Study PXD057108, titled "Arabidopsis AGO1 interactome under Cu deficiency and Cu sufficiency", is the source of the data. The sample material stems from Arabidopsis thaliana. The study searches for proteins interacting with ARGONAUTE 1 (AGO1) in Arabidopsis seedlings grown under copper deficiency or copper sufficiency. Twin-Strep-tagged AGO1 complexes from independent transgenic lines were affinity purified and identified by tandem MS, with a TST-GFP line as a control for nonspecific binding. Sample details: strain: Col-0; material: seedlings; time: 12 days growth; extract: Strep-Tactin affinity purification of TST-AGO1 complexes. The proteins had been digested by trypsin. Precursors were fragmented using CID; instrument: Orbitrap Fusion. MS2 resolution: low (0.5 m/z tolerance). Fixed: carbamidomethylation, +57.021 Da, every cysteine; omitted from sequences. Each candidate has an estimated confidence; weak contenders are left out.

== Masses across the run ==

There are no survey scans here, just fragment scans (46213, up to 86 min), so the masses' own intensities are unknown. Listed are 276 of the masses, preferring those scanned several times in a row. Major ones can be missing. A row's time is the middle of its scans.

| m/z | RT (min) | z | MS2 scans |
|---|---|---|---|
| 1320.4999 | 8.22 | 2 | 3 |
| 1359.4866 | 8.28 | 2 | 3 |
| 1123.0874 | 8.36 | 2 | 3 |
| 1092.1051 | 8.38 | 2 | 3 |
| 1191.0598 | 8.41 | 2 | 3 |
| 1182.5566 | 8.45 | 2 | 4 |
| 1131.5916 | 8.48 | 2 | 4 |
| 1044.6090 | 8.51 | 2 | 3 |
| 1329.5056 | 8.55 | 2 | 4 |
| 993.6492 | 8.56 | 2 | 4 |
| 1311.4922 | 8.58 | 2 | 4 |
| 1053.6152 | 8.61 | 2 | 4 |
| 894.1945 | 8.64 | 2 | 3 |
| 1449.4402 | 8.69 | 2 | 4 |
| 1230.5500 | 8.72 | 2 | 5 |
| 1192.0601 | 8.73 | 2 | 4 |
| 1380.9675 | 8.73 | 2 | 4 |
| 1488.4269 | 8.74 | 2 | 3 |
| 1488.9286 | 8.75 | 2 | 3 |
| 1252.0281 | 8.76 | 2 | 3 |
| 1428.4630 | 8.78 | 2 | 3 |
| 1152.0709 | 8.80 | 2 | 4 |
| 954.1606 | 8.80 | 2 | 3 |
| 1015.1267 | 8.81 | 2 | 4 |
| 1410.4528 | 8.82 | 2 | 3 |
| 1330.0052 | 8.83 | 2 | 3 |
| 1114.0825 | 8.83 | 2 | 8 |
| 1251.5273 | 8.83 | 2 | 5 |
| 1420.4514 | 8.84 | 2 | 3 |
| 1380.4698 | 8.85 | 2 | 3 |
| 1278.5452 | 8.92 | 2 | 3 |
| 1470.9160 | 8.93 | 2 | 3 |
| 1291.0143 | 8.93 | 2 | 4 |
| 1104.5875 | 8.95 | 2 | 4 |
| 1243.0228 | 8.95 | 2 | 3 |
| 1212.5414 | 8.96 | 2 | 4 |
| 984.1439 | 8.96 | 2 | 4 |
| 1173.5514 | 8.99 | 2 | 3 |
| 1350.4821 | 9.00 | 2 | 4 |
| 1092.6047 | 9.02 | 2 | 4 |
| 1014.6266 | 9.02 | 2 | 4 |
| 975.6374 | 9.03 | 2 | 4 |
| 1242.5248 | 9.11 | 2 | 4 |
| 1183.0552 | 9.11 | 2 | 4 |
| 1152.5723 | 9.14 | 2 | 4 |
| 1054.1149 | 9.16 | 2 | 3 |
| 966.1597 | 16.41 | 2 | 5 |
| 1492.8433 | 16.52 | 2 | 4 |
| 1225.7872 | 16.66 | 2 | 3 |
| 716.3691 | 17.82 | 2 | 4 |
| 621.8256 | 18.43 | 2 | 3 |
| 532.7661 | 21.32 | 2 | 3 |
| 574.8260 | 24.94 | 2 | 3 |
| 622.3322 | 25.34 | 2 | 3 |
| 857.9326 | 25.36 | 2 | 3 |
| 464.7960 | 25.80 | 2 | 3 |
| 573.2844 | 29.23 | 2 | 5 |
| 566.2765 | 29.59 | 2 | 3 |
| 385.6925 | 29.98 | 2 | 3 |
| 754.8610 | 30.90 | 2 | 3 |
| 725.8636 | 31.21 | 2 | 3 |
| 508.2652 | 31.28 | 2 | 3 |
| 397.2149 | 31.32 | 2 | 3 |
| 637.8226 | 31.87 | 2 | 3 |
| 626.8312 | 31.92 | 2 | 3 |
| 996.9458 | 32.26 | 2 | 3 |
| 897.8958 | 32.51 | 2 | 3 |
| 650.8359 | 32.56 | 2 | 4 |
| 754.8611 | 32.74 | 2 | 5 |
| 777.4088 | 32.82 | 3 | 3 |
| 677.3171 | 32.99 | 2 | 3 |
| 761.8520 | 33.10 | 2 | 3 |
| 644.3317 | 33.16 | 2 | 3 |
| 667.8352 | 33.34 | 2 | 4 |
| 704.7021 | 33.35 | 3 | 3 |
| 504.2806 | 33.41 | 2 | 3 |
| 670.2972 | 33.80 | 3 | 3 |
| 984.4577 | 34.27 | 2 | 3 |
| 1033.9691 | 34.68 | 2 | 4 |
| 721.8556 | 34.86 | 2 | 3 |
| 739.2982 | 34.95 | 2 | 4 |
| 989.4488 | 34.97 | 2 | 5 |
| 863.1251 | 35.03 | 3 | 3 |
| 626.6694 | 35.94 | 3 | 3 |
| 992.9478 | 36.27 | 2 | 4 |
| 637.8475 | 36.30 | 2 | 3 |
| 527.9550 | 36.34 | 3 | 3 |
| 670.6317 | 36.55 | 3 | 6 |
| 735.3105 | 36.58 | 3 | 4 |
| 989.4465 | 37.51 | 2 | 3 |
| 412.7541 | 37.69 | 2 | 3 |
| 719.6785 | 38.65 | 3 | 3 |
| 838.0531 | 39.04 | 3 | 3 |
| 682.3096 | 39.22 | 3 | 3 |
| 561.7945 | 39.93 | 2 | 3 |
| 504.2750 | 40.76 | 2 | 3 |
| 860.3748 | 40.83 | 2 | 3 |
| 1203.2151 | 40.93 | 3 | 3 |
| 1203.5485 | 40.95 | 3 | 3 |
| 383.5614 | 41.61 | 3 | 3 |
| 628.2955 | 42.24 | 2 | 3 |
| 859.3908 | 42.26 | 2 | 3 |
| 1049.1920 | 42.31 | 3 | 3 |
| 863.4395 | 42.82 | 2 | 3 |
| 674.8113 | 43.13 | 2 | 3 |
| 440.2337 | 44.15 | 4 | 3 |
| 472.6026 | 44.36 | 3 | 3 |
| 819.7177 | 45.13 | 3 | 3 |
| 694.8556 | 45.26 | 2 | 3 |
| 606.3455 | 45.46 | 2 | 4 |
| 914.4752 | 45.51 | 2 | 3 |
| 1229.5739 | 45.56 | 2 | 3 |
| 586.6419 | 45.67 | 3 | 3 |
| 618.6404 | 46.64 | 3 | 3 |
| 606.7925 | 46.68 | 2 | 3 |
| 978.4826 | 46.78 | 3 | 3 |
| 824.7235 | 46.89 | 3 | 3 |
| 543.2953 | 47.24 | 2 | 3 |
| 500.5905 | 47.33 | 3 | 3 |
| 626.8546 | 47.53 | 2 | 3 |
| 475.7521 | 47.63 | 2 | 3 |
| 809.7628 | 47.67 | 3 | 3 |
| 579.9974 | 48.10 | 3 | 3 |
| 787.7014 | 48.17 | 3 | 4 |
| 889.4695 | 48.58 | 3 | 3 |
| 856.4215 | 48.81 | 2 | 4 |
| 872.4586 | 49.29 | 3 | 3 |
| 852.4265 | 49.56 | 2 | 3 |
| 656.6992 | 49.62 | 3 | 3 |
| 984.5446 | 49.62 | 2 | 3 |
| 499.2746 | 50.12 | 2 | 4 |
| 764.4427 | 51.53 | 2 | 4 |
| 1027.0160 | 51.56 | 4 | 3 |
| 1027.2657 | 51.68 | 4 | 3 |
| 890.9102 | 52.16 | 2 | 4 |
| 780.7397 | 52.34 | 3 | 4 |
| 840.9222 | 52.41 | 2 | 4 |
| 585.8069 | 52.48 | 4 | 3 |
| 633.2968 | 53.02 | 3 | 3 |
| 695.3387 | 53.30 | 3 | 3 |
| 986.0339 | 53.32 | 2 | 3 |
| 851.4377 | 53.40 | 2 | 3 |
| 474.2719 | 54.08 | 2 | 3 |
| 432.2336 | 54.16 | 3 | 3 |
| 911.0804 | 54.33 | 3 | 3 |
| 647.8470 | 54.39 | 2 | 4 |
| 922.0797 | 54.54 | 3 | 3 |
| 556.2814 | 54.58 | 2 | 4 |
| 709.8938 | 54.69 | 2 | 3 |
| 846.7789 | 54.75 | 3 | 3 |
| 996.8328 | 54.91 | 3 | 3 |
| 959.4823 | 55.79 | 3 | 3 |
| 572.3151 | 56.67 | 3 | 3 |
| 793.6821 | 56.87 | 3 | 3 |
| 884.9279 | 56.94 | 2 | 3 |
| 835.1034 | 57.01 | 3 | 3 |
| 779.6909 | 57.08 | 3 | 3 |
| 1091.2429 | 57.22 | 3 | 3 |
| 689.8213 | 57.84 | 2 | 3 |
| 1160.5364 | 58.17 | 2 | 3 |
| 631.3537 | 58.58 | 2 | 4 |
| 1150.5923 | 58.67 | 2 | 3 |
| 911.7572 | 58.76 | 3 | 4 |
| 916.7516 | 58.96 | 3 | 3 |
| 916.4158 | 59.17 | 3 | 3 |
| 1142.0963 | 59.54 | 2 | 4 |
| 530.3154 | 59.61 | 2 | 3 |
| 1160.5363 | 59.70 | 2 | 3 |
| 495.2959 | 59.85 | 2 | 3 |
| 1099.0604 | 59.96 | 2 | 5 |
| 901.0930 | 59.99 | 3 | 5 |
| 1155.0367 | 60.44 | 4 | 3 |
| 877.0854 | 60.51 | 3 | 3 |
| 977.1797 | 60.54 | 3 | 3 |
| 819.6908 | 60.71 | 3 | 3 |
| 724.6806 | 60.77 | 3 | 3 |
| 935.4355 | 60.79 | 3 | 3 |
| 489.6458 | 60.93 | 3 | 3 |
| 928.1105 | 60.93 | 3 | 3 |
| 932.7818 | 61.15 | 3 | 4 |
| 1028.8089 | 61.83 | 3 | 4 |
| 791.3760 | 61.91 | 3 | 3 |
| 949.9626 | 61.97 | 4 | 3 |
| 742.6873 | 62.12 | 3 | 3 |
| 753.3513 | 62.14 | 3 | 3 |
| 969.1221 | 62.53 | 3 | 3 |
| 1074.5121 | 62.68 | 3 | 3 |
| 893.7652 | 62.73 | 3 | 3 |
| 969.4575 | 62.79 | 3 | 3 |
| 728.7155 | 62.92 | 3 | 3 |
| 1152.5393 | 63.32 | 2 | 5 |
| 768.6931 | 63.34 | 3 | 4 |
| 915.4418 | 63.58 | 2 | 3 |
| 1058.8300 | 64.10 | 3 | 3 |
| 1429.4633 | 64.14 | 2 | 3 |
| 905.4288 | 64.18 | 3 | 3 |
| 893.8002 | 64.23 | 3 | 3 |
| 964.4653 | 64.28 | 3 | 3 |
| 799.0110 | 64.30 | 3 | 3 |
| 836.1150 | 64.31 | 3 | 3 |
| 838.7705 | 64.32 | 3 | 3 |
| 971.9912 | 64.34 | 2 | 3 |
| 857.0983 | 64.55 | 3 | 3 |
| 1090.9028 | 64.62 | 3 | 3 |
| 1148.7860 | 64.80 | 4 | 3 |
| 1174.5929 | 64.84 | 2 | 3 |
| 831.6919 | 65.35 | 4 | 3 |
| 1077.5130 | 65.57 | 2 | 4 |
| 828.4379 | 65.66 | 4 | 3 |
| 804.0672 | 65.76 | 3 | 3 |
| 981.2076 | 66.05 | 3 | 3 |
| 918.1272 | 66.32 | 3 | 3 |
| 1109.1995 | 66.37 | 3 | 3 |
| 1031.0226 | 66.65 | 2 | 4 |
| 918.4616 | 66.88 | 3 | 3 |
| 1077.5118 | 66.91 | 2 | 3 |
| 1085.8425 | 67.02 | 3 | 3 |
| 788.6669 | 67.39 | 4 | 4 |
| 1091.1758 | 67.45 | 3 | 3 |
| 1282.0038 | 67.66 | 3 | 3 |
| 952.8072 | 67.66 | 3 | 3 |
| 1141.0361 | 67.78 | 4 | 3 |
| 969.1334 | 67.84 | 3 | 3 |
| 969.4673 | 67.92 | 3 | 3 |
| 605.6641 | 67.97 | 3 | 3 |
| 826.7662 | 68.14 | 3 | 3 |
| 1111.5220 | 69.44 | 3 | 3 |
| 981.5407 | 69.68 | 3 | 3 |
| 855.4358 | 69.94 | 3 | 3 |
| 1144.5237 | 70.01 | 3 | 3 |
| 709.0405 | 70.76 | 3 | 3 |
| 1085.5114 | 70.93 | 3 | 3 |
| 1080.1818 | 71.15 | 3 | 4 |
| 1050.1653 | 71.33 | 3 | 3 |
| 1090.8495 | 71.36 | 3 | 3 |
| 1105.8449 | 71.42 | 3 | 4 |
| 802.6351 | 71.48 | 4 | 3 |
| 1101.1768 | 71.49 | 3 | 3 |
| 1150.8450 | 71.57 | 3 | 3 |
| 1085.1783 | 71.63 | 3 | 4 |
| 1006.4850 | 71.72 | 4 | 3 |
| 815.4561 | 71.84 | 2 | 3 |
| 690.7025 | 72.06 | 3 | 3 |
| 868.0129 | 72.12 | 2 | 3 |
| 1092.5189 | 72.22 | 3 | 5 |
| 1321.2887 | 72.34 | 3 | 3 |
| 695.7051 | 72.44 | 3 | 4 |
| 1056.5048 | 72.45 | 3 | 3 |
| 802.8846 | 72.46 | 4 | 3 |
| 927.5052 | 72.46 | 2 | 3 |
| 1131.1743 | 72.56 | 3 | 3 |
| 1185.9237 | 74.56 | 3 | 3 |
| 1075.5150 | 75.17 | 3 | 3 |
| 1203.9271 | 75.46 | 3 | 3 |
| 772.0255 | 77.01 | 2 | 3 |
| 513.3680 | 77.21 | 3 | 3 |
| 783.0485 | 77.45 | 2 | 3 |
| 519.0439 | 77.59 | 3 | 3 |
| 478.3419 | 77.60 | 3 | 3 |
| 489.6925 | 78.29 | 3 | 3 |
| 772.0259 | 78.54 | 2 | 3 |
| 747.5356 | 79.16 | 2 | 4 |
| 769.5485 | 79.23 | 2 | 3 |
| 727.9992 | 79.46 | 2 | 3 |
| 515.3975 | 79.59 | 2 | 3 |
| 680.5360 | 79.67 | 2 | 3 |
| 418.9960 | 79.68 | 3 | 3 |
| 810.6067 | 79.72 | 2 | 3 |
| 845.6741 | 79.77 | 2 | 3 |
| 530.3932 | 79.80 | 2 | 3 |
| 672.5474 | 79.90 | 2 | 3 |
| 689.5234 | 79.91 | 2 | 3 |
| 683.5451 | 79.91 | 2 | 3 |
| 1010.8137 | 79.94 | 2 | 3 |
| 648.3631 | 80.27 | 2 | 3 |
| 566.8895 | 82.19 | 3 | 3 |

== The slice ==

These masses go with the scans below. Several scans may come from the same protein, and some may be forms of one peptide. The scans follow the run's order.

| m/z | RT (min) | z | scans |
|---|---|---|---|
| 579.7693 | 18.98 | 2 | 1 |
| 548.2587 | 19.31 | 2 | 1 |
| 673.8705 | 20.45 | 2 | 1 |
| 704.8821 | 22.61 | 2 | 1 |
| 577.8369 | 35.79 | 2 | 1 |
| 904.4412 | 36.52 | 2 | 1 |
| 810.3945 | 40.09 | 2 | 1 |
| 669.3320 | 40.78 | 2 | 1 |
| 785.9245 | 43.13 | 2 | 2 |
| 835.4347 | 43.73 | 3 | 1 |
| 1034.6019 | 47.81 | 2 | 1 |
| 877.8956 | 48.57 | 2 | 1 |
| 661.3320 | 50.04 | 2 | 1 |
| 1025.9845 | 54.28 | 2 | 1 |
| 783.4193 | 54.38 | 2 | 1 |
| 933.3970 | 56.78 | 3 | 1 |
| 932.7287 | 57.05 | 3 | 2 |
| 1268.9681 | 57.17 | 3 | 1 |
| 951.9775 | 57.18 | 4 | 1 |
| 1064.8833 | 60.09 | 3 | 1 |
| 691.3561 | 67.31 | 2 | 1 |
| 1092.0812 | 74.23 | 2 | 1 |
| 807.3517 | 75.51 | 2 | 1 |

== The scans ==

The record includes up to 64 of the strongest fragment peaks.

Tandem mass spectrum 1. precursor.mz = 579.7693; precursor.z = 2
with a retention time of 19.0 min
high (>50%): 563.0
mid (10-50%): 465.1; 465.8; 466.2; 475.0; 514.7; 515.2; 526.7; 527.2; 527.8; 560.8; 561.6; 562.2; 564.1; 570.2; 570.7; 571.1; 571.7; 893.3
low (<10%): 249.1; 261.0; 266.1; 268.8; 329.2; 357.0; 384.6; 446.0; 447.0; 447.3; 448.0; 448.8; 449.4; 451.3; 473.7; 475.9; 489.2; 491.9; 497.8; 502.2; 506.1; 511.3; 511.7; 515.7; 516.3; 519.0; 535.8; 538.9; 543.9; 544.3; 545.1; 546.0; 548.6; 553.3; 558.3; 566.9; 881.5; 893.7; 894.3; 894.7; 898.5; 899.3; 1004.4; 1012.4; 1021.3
What each peak is:
mz,ion
249.1,b2-NH3
261.0,y2
266.1,b2
451.3,b4
571.1,precursor-H2O++
893.3,y8
1012.4,b9
1021.3,y9
Rank 1: HQNAFNGENK 0.99
Source protein: Polyadenylate-binding protein RBP47C (RBP47C, Q9SX79) (or a close relative)

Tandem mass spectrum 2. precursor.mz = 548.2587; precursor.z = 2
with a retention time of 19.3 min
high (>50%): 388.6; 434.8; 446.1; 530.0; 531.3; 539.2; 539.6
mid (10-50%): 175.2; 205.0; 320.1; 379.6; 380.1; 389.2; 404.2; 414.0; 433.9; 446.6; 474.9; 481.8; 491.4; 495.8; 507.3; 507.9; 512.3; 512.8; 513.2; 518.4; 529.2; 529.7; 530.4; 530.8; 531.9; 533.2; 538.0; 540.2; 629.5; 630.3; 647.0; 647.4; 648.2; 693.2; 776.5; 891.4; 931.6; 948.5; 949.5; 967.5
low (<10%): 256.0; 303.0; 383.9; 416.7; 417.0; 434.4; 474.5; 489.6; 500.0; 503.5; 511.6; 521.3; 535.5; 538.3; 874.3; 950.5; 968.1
What each peak is:
mz,ion
205.0,b2
320.1,b3
388.6,y6++
404.2,y3
446.1,y7++
474.9,y8++
533.2,y4
539.2,precursor-H2O++
630.3,y5-NH3
647.4,y5
776.5,y6
874.3,y7-NH3
891.4,y7
948.5,y8
949.5,y8 13C
Rank 1: FGDENERTK 0.99
Source protein: Polyadenylate-binding protein RBP47C (RBP47C, Q9SX79) (or a close relative)

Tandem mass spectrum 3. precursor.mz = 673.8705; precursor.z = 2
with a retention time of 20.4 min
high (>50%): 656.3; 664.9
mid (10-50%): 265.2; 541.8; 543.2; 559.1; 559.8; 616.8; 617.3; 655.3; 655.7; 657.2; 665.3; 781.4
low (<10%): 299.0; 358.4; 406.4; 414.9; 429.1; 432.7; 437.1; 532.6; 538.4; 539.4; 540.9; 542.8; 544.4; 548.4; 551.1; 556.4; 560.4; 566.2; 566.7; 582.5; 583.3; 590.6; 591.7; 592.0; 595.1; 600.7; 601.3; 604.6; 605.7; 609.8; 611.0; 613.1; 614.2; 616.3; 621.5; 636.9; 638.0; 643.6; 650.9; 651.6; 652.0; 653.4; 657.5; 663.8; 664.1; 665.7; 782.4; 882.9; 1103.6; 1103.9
What each peak is:
mz,ion
265.2,b2
541.8,y10++
548.4,b5-H2O
556.4,y5
566.2,b5
664.9,precursor-H2O++
781.4,y7
782.4,y7 13C
1103.6,b10
Rank 1: YTEATPKPSKPK 0.99
Source protein: Transmembrane protein (AXX17_At3g50660, A0A178VDT3)

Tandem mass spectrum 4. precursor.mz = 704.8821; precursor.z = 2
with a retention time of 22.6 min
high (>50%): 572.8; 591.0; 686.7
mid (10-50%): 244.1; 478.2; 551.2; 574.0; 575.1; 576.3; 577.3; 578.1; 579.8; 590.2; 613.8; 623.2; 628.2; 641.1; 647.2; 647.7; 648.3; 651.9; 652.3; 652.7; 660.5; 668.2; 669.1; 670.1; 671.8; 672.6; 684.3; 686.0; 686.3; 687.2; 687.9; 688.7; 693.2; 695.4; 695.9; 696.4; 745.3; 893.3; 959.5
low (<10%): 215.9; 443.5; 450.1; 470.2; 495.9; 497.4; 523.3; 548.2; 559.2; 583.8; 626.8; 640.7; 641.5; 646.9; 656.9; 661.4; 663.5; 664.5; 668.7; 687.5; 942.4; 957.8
What each peak is:
mz,ion
244.1,y2
450.1,b4
523.3,a5
551.2,b5
664.5,b6
695.4,precursor-H2O++
745.3,y7
942.4,y9-NH3
959.5,y9
Rank 1: KLAHTLSQDGNPK 0.90
Source protein: Peroxisome biogenesis protein 5 (PEX5, Q9FMA3)

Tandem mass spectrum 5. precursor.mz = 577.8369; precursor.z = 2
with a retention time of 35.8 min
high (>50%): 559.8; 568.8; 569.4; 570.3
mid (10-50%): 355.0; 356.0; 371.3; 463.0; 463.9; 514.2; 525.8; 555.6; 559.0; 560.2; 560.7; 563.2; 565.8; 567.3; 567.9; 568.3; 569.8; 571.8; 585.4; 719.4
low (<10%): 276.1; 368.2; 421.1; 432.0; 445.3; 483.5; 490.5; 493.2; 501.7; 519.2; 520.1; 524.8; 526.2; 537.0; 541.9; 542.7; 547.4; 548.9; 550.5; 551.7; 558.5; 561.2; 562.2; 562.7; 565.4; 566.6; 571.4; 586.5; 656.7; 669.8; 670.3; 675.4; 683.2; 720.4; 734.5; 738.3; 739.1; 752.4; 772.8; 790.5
What each peak is: -
Rank 1: no reliable match

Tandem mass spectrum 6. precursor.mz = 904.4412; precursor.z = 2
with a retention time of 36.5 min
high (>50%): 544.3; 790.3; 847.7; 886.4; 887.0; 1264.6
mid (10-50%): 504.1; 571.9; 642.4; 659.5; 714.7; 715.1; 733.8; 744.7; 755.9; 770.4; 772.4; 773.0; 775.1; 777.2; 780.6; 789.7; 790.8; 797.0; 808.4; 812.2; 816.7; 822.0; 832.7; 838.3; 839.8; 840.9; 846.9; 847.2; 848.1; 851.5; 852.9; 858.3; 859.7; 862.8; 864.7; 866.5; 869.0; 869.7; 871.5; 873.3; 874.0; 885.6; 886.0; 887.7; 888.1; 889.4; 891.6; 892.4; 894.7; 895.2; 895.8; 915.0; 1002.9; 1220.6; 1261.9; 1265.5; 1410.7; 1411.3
What each peak is:
mz,ion
544.3,y4
642.4,y5-NH3
659.5,y5
770.4,b7
832.7,y13++
895.8,precursor-H2O++
1264.6,b11
1265.5,b11 13C
1410.7,y11
Rank 1: SGPRPQFYSEDQQIR 0.90
Source protein: Peroxisome biogenesis protein 5 (PEX5, Q9FMA3)

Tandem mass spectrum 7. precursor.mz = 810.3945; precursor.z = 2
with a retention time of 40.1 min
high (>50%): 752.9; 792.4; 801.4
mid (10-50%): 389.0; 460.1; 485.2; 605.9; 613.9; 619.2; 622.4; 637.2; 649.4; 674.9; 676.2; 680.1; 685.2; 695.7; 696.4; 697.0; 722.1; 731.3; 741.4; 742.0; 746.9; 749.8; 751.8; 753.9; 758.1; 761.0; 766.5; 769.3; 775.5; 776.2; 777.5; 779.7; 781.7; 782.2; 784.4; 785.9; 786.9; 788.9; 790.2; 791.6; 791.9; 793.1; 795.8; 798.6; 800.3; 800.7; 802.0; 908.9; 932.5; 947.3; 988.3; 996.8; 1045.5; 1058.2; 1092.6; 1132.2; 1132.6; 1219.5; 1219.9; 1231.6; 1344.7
What each peak is:
mz,ion
460.1,y4 or a5
674.9,y13++
798.6,y7-H2O
801.4,precursor-H2O++
1045.5,y10
1132.6,y11
1219.5,y12
1231.6,b13
1344.7,b14
Rank 1: SAIESSGGDENLALEK 0.99
Source protein: Ubiquitin-conjugating enzyme E2 27 (UBC27, Q9FI61)

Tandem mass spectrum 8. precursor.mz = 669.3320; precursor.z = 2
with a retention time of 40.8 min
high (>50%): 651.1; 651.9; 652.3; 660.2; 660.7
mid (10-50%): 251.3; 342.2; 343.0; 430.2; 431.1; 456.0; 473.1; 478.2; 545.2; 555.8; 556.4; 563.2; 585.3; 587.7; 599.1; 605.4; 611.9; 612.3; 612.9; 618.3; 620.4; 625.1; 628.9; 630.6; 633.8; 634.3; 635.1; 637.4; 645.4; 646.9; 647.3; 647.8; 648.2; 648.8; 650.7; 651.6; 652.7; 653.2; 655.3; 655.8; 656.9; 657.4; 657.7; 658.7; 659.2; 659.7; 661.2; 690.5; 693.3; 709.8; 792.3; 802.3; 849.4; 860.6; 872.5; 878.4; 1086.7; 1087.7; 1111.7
What each peak is:
mz,ion
342.2,b3
473.1,y4
612.9,y11++
645.4,y6
660.2,precursor-H2O++
693.3,b6
792.3,y7
849.4,y8
Rank 1: LVEM[+15.9949]GFGDAQVR 0.99
Source protein: Ubiquitin-conjugating enzyme E2 27 (UBC27, Q9FI61)

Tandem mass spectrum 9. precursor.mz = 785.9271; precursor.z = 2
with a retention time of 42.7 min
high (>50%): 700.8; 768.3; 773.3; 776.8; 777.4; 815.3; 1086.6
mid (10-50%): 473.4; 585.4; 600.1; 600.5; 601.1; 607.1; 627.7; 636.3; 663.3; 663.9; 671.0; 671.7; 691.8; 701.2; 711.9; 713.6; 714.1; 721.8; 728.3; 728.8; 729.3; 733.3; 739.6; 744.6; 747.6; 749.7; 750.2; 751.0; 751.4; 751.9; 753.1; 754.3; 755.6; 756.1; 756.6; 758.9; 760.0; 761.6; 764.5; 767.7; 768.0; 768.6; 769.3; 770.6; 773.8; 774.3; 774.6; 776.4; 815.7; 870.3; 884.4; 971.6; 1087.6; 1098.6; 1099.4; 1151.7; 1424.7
What each peak is:
mz,ion
473.4,y4
600.5,b6
607.1,b12++
636.3,y12++
701.2,y13++
756.6,b8
776.8,precursor-H2O++
815.3,y7
971.6,y9
1086.6,y10
1087.6,y10 13C
1098.6,b11
1424.7,b14
Rank 1: AVEGKDGVNIDNLVK 0.99
Source protein: hypothetical protein (AXX17_At5g56720, A0A178UDG0)

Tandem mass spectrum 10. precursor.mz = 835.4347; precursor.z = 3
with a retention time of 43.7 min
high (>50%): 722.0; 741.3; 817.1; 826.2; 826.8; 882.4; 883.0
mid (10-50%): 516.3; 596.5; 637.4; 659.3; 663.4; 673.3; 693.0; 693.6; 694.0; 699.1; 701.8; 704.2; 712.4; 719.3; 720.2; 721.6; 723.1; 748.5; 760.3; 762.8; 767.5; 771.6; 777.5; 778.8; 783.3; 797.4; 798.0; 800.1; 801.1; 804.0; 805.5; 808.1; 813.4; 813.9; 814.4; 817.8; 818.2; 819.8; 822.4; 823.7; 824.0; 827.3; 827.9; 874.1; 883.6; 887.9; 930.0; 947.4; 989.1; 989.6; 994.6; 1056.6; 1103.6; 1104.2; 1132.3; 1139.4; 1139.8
What each peak is:
mz,ion
516.3,y4
741.3,b6
824.0,b15++
882.4,y16++
887.9,b16++
1139.4,y20++
Rank 1: QVEQQQPPGLNGQNQQTLLQQK 0.60 / something unlisted 0.40
Source protein: Auxin response factor 7 (ARF7, P93022), if the peptide is right

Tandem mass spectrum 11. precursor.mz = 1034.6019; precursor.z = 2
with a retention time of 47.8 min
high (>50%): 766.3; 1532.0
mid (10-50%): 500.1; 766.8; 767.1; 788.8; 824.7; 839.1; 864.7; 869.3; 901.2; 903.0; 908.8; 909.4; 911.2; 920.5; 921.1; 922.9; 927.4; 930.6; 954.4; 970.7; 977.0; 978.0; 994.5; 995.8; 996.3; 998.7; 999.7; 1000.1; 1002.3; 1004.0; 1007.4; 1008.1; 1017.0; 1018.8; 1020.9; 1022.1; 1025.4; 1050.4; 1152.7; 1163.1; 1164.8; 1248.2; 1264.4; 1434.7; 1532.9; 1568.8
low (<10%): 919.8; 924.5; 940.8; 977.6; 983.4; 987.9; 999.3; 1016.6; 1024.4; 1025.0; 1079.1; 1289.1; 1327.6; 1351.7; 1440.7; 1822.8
What each peak is:
mz,ion
500.1,y4
766.3,y14++
864.7,y16++
921.1,y17++
1025.4,precursor-H2O++
1152.7,y10
1327.6,b13
1434.7,y13
1440.7,b14
1532.0,y14
1532.9,y14 13C
1568.8,b15
Rank 1: INLPVPPQGPSQVIKPQQK 0.99
Source protein: ADP-ribosylation factor GTPase-activating protein AGD5 (AGD5, Q9FL69)

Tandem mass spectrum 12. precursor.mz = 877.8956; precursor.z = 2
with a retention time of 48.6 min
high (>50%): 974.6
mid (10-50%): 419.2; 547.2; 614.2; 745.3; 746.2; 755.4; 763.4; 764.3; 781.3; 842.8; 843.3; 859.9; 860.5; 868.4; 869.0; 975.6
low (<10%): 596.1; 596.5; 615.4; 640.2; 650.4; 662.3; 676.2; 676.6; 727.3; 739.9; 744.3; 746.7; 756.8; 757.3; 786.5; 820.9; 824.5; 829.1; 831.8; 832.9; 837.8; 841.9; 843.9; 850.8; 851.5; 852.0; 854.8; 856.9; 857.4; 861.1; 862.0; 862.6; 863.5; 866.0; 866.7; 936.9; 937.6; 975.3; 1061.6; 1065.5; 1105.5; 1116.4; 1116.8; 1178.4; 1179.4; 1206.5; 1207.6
What each peak is:
mz,ion
419.2,y3
547.2,y4
650.4,b6
662.3,y5
739.9,y13++
763.4,y6
781.3,b7
869.0,precursor-H2O++
974.6,y8
975.3,b9-NH3
1105.5,y9
1206.5,y10
1207.6,y10 13C
Rank 1: EFNGTTMPNTDQPFR 0.99
Source protein: Polyadenylate-binding protein RBP47C (RBP47C, Q9SX79)

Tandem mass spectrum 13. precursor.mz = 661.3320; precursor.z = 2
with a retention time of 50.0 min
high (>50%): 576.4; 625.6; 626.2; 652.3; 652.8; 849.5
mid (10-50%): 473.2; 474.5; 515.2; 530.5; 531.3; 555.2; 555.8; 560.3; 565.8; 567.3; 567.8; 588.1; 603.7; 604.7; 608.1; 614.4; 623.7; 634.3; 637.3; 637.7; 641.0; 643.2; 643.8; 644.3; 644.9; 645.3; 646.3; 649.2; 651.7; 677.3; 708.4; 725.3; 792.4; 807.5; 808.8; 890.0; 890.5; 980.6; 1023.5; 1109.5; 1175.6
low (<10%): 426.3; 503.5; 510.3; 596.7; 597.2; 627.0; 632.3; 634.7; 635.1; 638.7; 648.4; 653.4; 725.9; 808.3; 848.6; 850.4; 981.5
Against scan 8, the neutral mass is about 16.00 Da lighter. Recurring here: that scan's y6, y7 and y8. Shifted by that mass: scan 8's b6 to 677.3.
What each peak is:
mz,ion
473.2,b4 or y4
555.2,y10++
588.1,y5
645.3,y6
646.3,y6 13C
652.3,precursor-H2O++
677.3,b6
792.4,y7
849.5,y8
850.4,y8 13C
980.6,y9
981.5,y9 13C
1109.5,y10
Rank 1: LVEMGFGDAQVR 0.99
Source protein: Ubiquitin-conjugating enzyme E2 27 (UBC27, Q9FI61)

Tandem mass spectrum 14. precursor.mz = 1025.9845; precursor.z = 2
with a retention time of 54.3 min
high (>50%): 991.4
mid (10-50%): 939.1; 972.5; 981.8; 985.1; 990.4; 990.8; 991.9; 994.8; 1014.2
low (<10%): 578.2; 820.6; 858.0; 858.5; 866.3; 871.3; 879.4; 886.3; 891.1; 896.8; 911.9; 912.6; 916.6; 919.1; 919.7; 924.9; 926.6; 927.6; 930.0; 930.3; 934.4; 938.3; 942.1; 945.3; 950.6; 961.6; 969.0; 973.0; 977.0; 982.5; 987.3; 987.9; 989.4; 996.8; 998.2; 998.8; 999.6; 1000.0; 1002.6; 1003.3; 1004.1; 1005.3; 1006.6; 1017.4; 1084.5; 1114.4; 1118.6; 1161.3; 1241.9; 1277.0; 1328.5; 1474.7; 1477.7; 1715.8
What each peak is:
mz,ion
578.2,y5
820.6,y7
982.5,y19++
1118.6,y10
Rank 1: SAIESSGGDENLALEKLCSA 0.90
Source protein: Ubiquitin-conjugating enzyme E2 27 (UBC27, Q9FI61)

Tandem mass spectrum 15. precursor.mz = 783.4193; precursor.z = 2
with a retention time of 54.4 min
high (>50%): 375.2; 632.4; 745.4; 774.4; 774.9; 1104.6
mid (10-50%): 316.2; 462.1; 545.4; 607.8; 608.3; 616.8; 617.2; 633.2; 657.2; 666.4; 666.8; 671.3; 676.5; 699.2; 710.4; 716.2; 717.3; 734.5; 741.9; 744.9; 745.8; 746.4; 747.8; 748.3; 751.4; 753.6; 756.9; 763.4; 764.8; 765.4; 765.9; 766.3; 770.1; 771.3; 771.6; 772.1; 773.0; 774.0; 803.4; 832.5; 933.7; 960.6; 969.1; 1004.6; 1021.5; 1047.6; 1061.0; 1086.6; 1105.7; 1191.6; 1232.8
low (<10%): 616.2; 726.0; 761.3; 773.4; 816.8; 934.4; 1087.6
What each peak is:
mz,ion
316.2,b3-H2O
375.2,y3
462.1,b4
545.4,y5
616.2,b6-NH3
632.4,y6
666.4,y13++
717.3,b7-NH3
734.5,b7
745.4,y7
774.9,precursor-H2O++
803.4,b8-H2O
832.5,y8
933.7,y9
934.4,b9
1004.6,b10-NH3
1021.5,b10
1047.6,y10
1086.6,y11-H2O
1087.6,y11-H2O 13C
1104.6,y11
1105.7,y11 13C
1191.6,b12
1232.8,y12
Rank 1: FSVQGNTSLSGISLR 0.99
Source protein: hypothetical protein (AXX17_At5g56720, A0A178UDG0)

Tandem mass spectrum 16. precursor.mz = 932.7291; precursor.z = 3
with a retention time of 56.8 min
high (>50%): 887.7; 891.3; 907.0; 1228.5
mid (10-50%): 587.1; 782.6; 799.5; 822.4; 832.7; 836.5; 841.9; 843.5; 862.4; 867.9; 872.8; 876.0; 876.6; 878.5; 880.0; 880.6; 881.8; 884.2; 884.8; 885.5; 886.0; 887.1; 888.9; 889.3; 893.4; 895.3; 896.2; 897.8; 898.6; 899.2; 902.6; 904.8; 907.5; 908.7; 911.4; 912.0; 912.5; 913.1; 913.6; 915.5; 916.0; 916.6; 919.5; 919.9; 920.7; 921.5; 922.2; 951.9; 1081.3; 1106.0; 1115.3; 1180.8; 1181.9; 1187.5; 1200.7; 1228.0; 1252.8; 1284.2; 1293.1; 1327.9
What each peak is:
mz,ion
587.1,y4
887.1,y14++
912.5,b16++
1228.0,y20++
1252.8,b22++
1327.9,y22++
Rank 1: AAAEGNTDFFEVDHRYETGVYMCN 0.50 / something unlisted 0.50
Source protein: hypothetical protein (AXX17_At5g56720, A0A178UDG0), if the peptide is right

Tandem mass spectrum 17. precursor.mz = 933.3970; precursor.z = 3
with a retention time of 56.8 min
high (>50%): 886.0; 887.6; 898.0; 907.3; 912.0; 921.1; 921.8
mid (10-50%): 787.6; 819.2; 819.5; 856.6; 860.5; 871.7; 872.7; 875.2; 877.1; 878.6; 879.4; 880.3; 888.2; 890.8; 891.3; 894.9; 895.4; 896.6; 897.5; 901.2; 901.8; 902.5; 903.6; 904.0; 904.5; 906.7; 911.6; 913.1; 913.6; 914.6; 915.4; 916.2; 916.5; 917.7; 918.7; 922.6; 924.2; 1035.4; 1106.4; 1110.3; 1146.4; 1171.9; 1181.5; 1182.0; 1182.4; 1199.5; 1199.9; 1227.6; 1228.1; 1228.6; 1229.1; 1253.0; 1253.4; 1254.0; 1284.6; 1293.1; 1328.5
What each peak is: -
Rank 1: not identified

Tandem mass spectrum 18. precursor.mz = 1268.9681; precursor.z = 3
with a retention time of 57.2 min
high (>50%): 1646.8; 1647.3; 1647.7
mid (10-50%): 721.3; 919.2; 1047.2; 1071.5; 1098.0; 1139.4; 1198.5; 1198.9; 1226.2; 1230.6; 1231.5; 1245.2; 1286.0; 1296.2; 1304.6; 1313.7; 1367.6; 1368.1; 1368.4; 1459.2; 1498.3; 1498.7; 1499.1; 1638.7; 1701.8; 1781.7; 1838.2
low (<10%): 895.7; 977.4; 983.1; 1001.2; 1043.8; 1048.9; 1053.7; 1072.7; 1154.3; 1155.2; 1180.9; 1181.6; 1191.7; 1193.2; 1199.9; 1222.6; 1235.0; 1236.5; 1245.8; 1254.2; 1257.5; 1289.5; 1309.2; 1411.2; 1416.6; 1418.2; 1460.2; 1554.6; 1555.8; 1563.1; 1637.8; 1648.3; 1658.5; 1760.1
What each peak is:
mz,ion
721.3,y13++
1047.2,y18++
1071.5,b11
1072.7,b11 13C
1181.6,y11-NH3
1191.7,y21++
1198.5,y11
1226.2,y22-H2O++
1231.5,y35+++
1235.0,y22++
1304.6,b25++
1313.7,y12
1368.1,y25++
1411.2,y26++
1498.3,y28++
1563.1,y29++
1637.8,y31-H2O++
1646.8,y31++
1701.8,y15
1781.7,b34++
Rank 1: IVTAKPAESSSPPASSSDFEDLFKDTPNLTTQQAPK 0.90
Source protein: ADP-ribosylation factor GTPase-activating protein AGD5 (AGD5, Q9FL69)

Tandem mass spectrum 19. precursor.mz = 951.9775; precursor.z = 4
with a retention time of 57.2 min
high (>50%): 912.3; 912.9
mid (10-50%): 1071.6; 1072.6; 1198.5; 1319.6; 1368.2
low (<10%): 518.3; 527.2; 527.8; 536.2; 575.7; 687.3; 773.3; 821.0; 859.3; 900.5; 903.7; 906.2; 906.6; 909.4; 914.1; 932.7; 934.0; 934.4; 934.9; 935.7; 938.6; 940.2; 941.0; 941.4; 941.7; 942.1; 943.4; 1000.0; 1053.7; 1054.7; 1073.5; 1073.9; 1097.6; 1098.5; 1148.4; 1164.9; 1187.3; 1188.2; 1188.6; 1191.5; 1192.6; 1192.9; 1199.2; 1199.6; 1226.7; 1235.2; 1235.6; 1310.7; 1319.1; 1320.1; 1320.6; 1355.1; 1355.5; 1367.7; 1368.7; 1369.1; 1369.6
Same neutral mass as scan 18, in a different charge state and at about the same time. The peaks in common include that scan's b11, y11, y21++ and y25++.
What each peak is:
mz,ion
912.3,y25+++
1071.6,b11
1072.6,b11 13C
1191.5,y21++
1198.5,y11
1319.1,y24++
1368.2,y25++
Rank 1: IVTAKPAESSSPPASSSDFEDLFKDTPNLTTQQAPK 0.90
Source protein: ADP-ribosylation factor GTPase-activating protein AGD5 (AGD5, Q9FL69)

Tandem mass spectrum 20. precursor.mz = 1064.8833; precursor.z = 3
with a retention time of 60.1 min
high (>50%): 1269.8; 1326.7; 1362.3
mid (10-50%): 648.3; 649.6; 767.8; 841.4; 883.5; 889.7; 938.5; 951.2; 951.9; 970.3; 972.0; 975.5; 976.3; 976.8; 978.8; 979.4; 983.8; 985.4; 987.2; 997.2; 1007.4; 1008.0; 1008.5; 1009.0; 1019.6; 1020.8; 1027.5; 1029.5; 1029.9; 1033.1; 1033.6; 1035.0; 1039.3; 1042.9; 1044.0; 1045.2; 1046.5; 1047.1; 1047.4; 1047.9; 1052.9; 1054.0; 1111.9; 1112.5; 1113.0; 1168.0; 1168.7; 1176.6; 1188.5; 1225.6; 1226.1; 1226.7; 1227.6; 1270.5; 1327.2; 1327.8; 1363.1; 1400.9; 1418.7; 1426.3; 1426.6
What each peak is:
mz,ion
648.3,y5
883.5,y15++
889.7,y7
975.5,y17++
1029.5,b21-H2O++ or a11
1033.1,y18++
1112.5,y20++
1188.5,y10
1225.6,y22++ or b13-H2O
Rank 1: LGATQANSVQSADAISAYQQALDLKPNYVR 0.90
Source protein: Peroxisome biogenesis protein 5 (PEX5, Q9FMA3)

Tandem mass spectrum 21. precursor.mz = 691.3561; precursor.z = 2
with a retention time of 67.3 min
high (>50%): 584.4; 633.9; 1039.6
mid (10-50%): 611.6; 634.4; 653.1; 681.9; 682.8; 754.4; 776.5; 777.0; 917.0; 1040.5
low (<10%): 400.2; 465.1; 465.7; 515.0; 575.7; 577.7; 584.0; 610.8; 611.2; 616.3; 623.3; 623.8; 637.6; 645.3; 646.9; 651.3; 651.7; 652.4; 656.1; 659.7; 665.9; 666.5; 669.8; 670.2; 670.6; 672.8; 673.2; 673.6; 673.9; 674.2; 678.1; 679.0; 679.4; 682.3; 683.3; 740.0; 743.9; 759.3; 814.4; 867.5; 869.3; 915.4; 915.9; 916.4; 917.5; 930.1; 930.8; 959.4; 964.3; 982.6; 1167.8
What each peak is:
mz,ion
400.2,b4
584.4,y10++
623.3,y5
633.9,y11++
754.4,y6
759.3,b7
867.5,y7
959.4,b9
982.6,y8
1039.6,y9
1040.5,y9 13C
1167.8,y10
Rank 1: DVKGDIMSLFEK 0.99
Source protein: ADP-ribosylation factor GTPase-activating protein AGD5 (AGD5, Q9FL69)

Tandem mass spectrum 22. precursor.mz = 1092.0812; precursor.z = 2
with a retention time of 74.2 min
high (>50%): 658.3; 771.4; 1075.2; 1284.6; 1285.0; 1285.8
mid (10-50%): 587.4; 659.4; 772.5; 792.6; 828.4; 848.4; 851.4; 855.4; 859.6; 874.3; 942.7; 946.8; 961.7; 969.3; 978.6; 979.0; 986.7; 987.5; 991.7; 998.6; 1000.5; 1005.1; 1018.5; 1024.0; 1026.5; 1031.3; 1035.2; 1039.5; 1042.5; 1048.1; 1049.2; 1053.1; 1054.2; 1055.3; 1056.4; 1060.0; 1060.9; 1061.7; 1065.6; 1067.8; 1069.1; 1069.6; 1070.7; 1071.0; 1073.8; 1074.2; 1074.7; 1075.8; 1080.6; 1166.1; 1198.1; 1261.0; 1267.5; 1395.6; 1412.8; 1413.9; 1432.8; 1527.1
What each peak is:
mz,ion
587.4,b5
658.3,b6
659.4,b6 13C
771.4,b7
772.5,b7 13C
855.4,y16++
978.6,b9-H2O
1284.6,y12
1412.8,y13
1413.9,y13 13C
Rank 1: [+42.0106]-SCLALALQPANGSDILLQTR 0.90
Source protein: hypothetical protein (AXX17_At5g56720, A0A178UDG0)

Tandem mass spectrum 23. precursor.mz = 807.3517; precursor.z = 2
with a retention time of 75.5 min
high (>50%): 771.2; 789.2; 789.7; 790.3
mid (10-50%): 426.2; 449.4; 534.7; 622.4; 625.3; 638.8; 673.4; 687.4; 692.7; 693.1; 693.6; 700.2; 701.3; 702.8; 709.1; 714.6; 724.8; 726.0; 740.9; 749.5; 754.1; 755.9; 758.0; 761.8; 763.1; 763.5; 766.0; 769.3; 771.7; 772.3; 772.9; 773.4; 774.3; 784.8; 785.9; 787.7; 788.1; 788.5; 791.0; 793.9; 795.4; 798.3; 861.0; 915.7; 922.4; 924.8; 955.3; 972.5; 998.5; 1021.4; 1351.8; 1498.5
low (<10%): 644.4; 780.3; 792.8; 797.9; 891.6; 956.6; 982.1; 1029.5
What each peak is:
mz,ion
426.2,y3
622.4,y5
789.2,b6-NH3
798.3,precursor-H2O++
922.4,y7
1498.5,b11 or y11
Rank 1: DSYYYNWPVYFP 0.90
Source protein: Actin T1-like protein (At3g09860, Q6IDB3)

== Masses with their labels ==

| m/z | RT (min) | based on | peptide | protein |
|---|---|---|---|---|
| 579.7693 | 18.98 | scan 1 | HQNAFNGENK | RBP47C (or a close relative) |
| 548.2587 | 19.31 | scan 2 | FGDENERTK | RBP47C (or a close relative) |
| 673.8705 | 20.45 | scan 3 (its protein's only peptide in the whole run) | YTEATPKPSKPK | Transmembrane protein (A0A178VDT3) (rests on one peptide) |
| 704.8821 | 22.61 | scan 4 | KLAHTLSQDGNPK | PEX5 |
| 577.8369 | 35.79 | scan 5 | unknown | - |
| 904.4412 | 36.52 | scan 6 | SGPRPQFYSEDQQIR | PEX5 |
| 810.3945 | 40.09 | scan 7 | SAIESSGGDENLALEK | UBC27 |
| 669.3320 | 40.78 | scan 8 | LVEM[+15.9949]GFGDAQVR | UBC27 |
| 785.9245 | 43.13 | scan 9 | AVEGKDGVNIDNLVK | hypothetical protein (A0A178UDG0) |
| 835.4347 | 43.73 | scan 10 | QVEQQQPPGLNGQNQQTLLQQK (uncertain) | ARF7, if the peptide is right |
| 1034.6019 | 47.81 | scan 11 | INLPVPPQGPSQVIKPQQK | AGD5 |
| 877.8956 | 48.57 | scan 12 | EFNGTTMPNTDQPFR | RBP47C |
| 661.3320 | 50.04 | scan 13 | LVEMGFGDAQVR | UBC27 |
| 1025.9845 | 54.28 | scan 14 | SAIESSGGDENLALEKLCSA | UBC27 |
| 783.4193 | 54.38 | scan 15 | FSVQGNTSLSGISLR | hypothetical protein (A0A178UDG0) |
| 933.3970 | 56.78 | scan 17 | unknown | - |
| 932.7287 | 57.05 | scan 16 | AAAEGNTDFFEVDHRYETGVYMCN (only a guess) | hypothetical protein (A0A178UDG0), if the peptide is right |
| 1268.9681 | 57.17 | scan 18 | IVTAKPAESSSPPASSSDFEDLFKDTPNLTTQQAPK | AGD5 |
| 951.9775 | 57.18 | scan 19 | IVTAKPAESSSPPASSSDFEDLFKDTPNLTTQQAPK | AGD5 |
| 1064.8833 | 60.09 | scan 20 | LGATQANSVQSADAISAYQQALDLKPNYVR | PEX5 |
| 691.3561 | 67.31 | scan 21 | DVKGDIMSLFEK | AGD5 |
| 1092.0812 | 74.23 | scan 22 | [+42.0106]-SCLALALQPANGSDILLQTR | hypothetical protein (A0A178UDG0) |
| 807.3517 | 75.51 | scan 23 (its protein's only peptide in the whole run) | DSYYYNWPVYFP | Actin T1-like protein (Q6IDB3) (rests on one peptide) |

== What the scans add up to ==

- Scans 1, 2 and 12: 3 peptides of Polyadenylate-binding protein RBP47C (RBP47C, Q9SX79). These scans cover residues 92-101, 163-177 and 246-254 of its 432 residues. 2 of the peptides could also come from a close relative.
- Scans 4, 6 and 20: 3 peptides of Peroxisome biogenesis protein 5 (PEX5, Q9FMA3). These scans cover residues 52-66, 302-314 and 630-659 of its 728 residues.
- Scans 7, 8, 13 and 14: 3 peptides of Ubiquitin-conjugating enzyme E2 27 (UBC27, Q9FI61). These scans cover residues 161-192 of its 192 residues.
- Scans 9, 15 and 22: 3 peptides of hypothetical protein (AXX17_At5g56720, A0A178UDG0). These scans cover residues 2-21, 389-403 and 608-622 of its 646 residues. Scan 16 may belong here too.
- Scans 11, 18, 19 and 21: 3 peptides of ADP-ribosylation factor GTPase-activating protein AGD5 (AGD5, Q9FL69). These scans cover residues 182-200 and 275-322 of its 483 residues.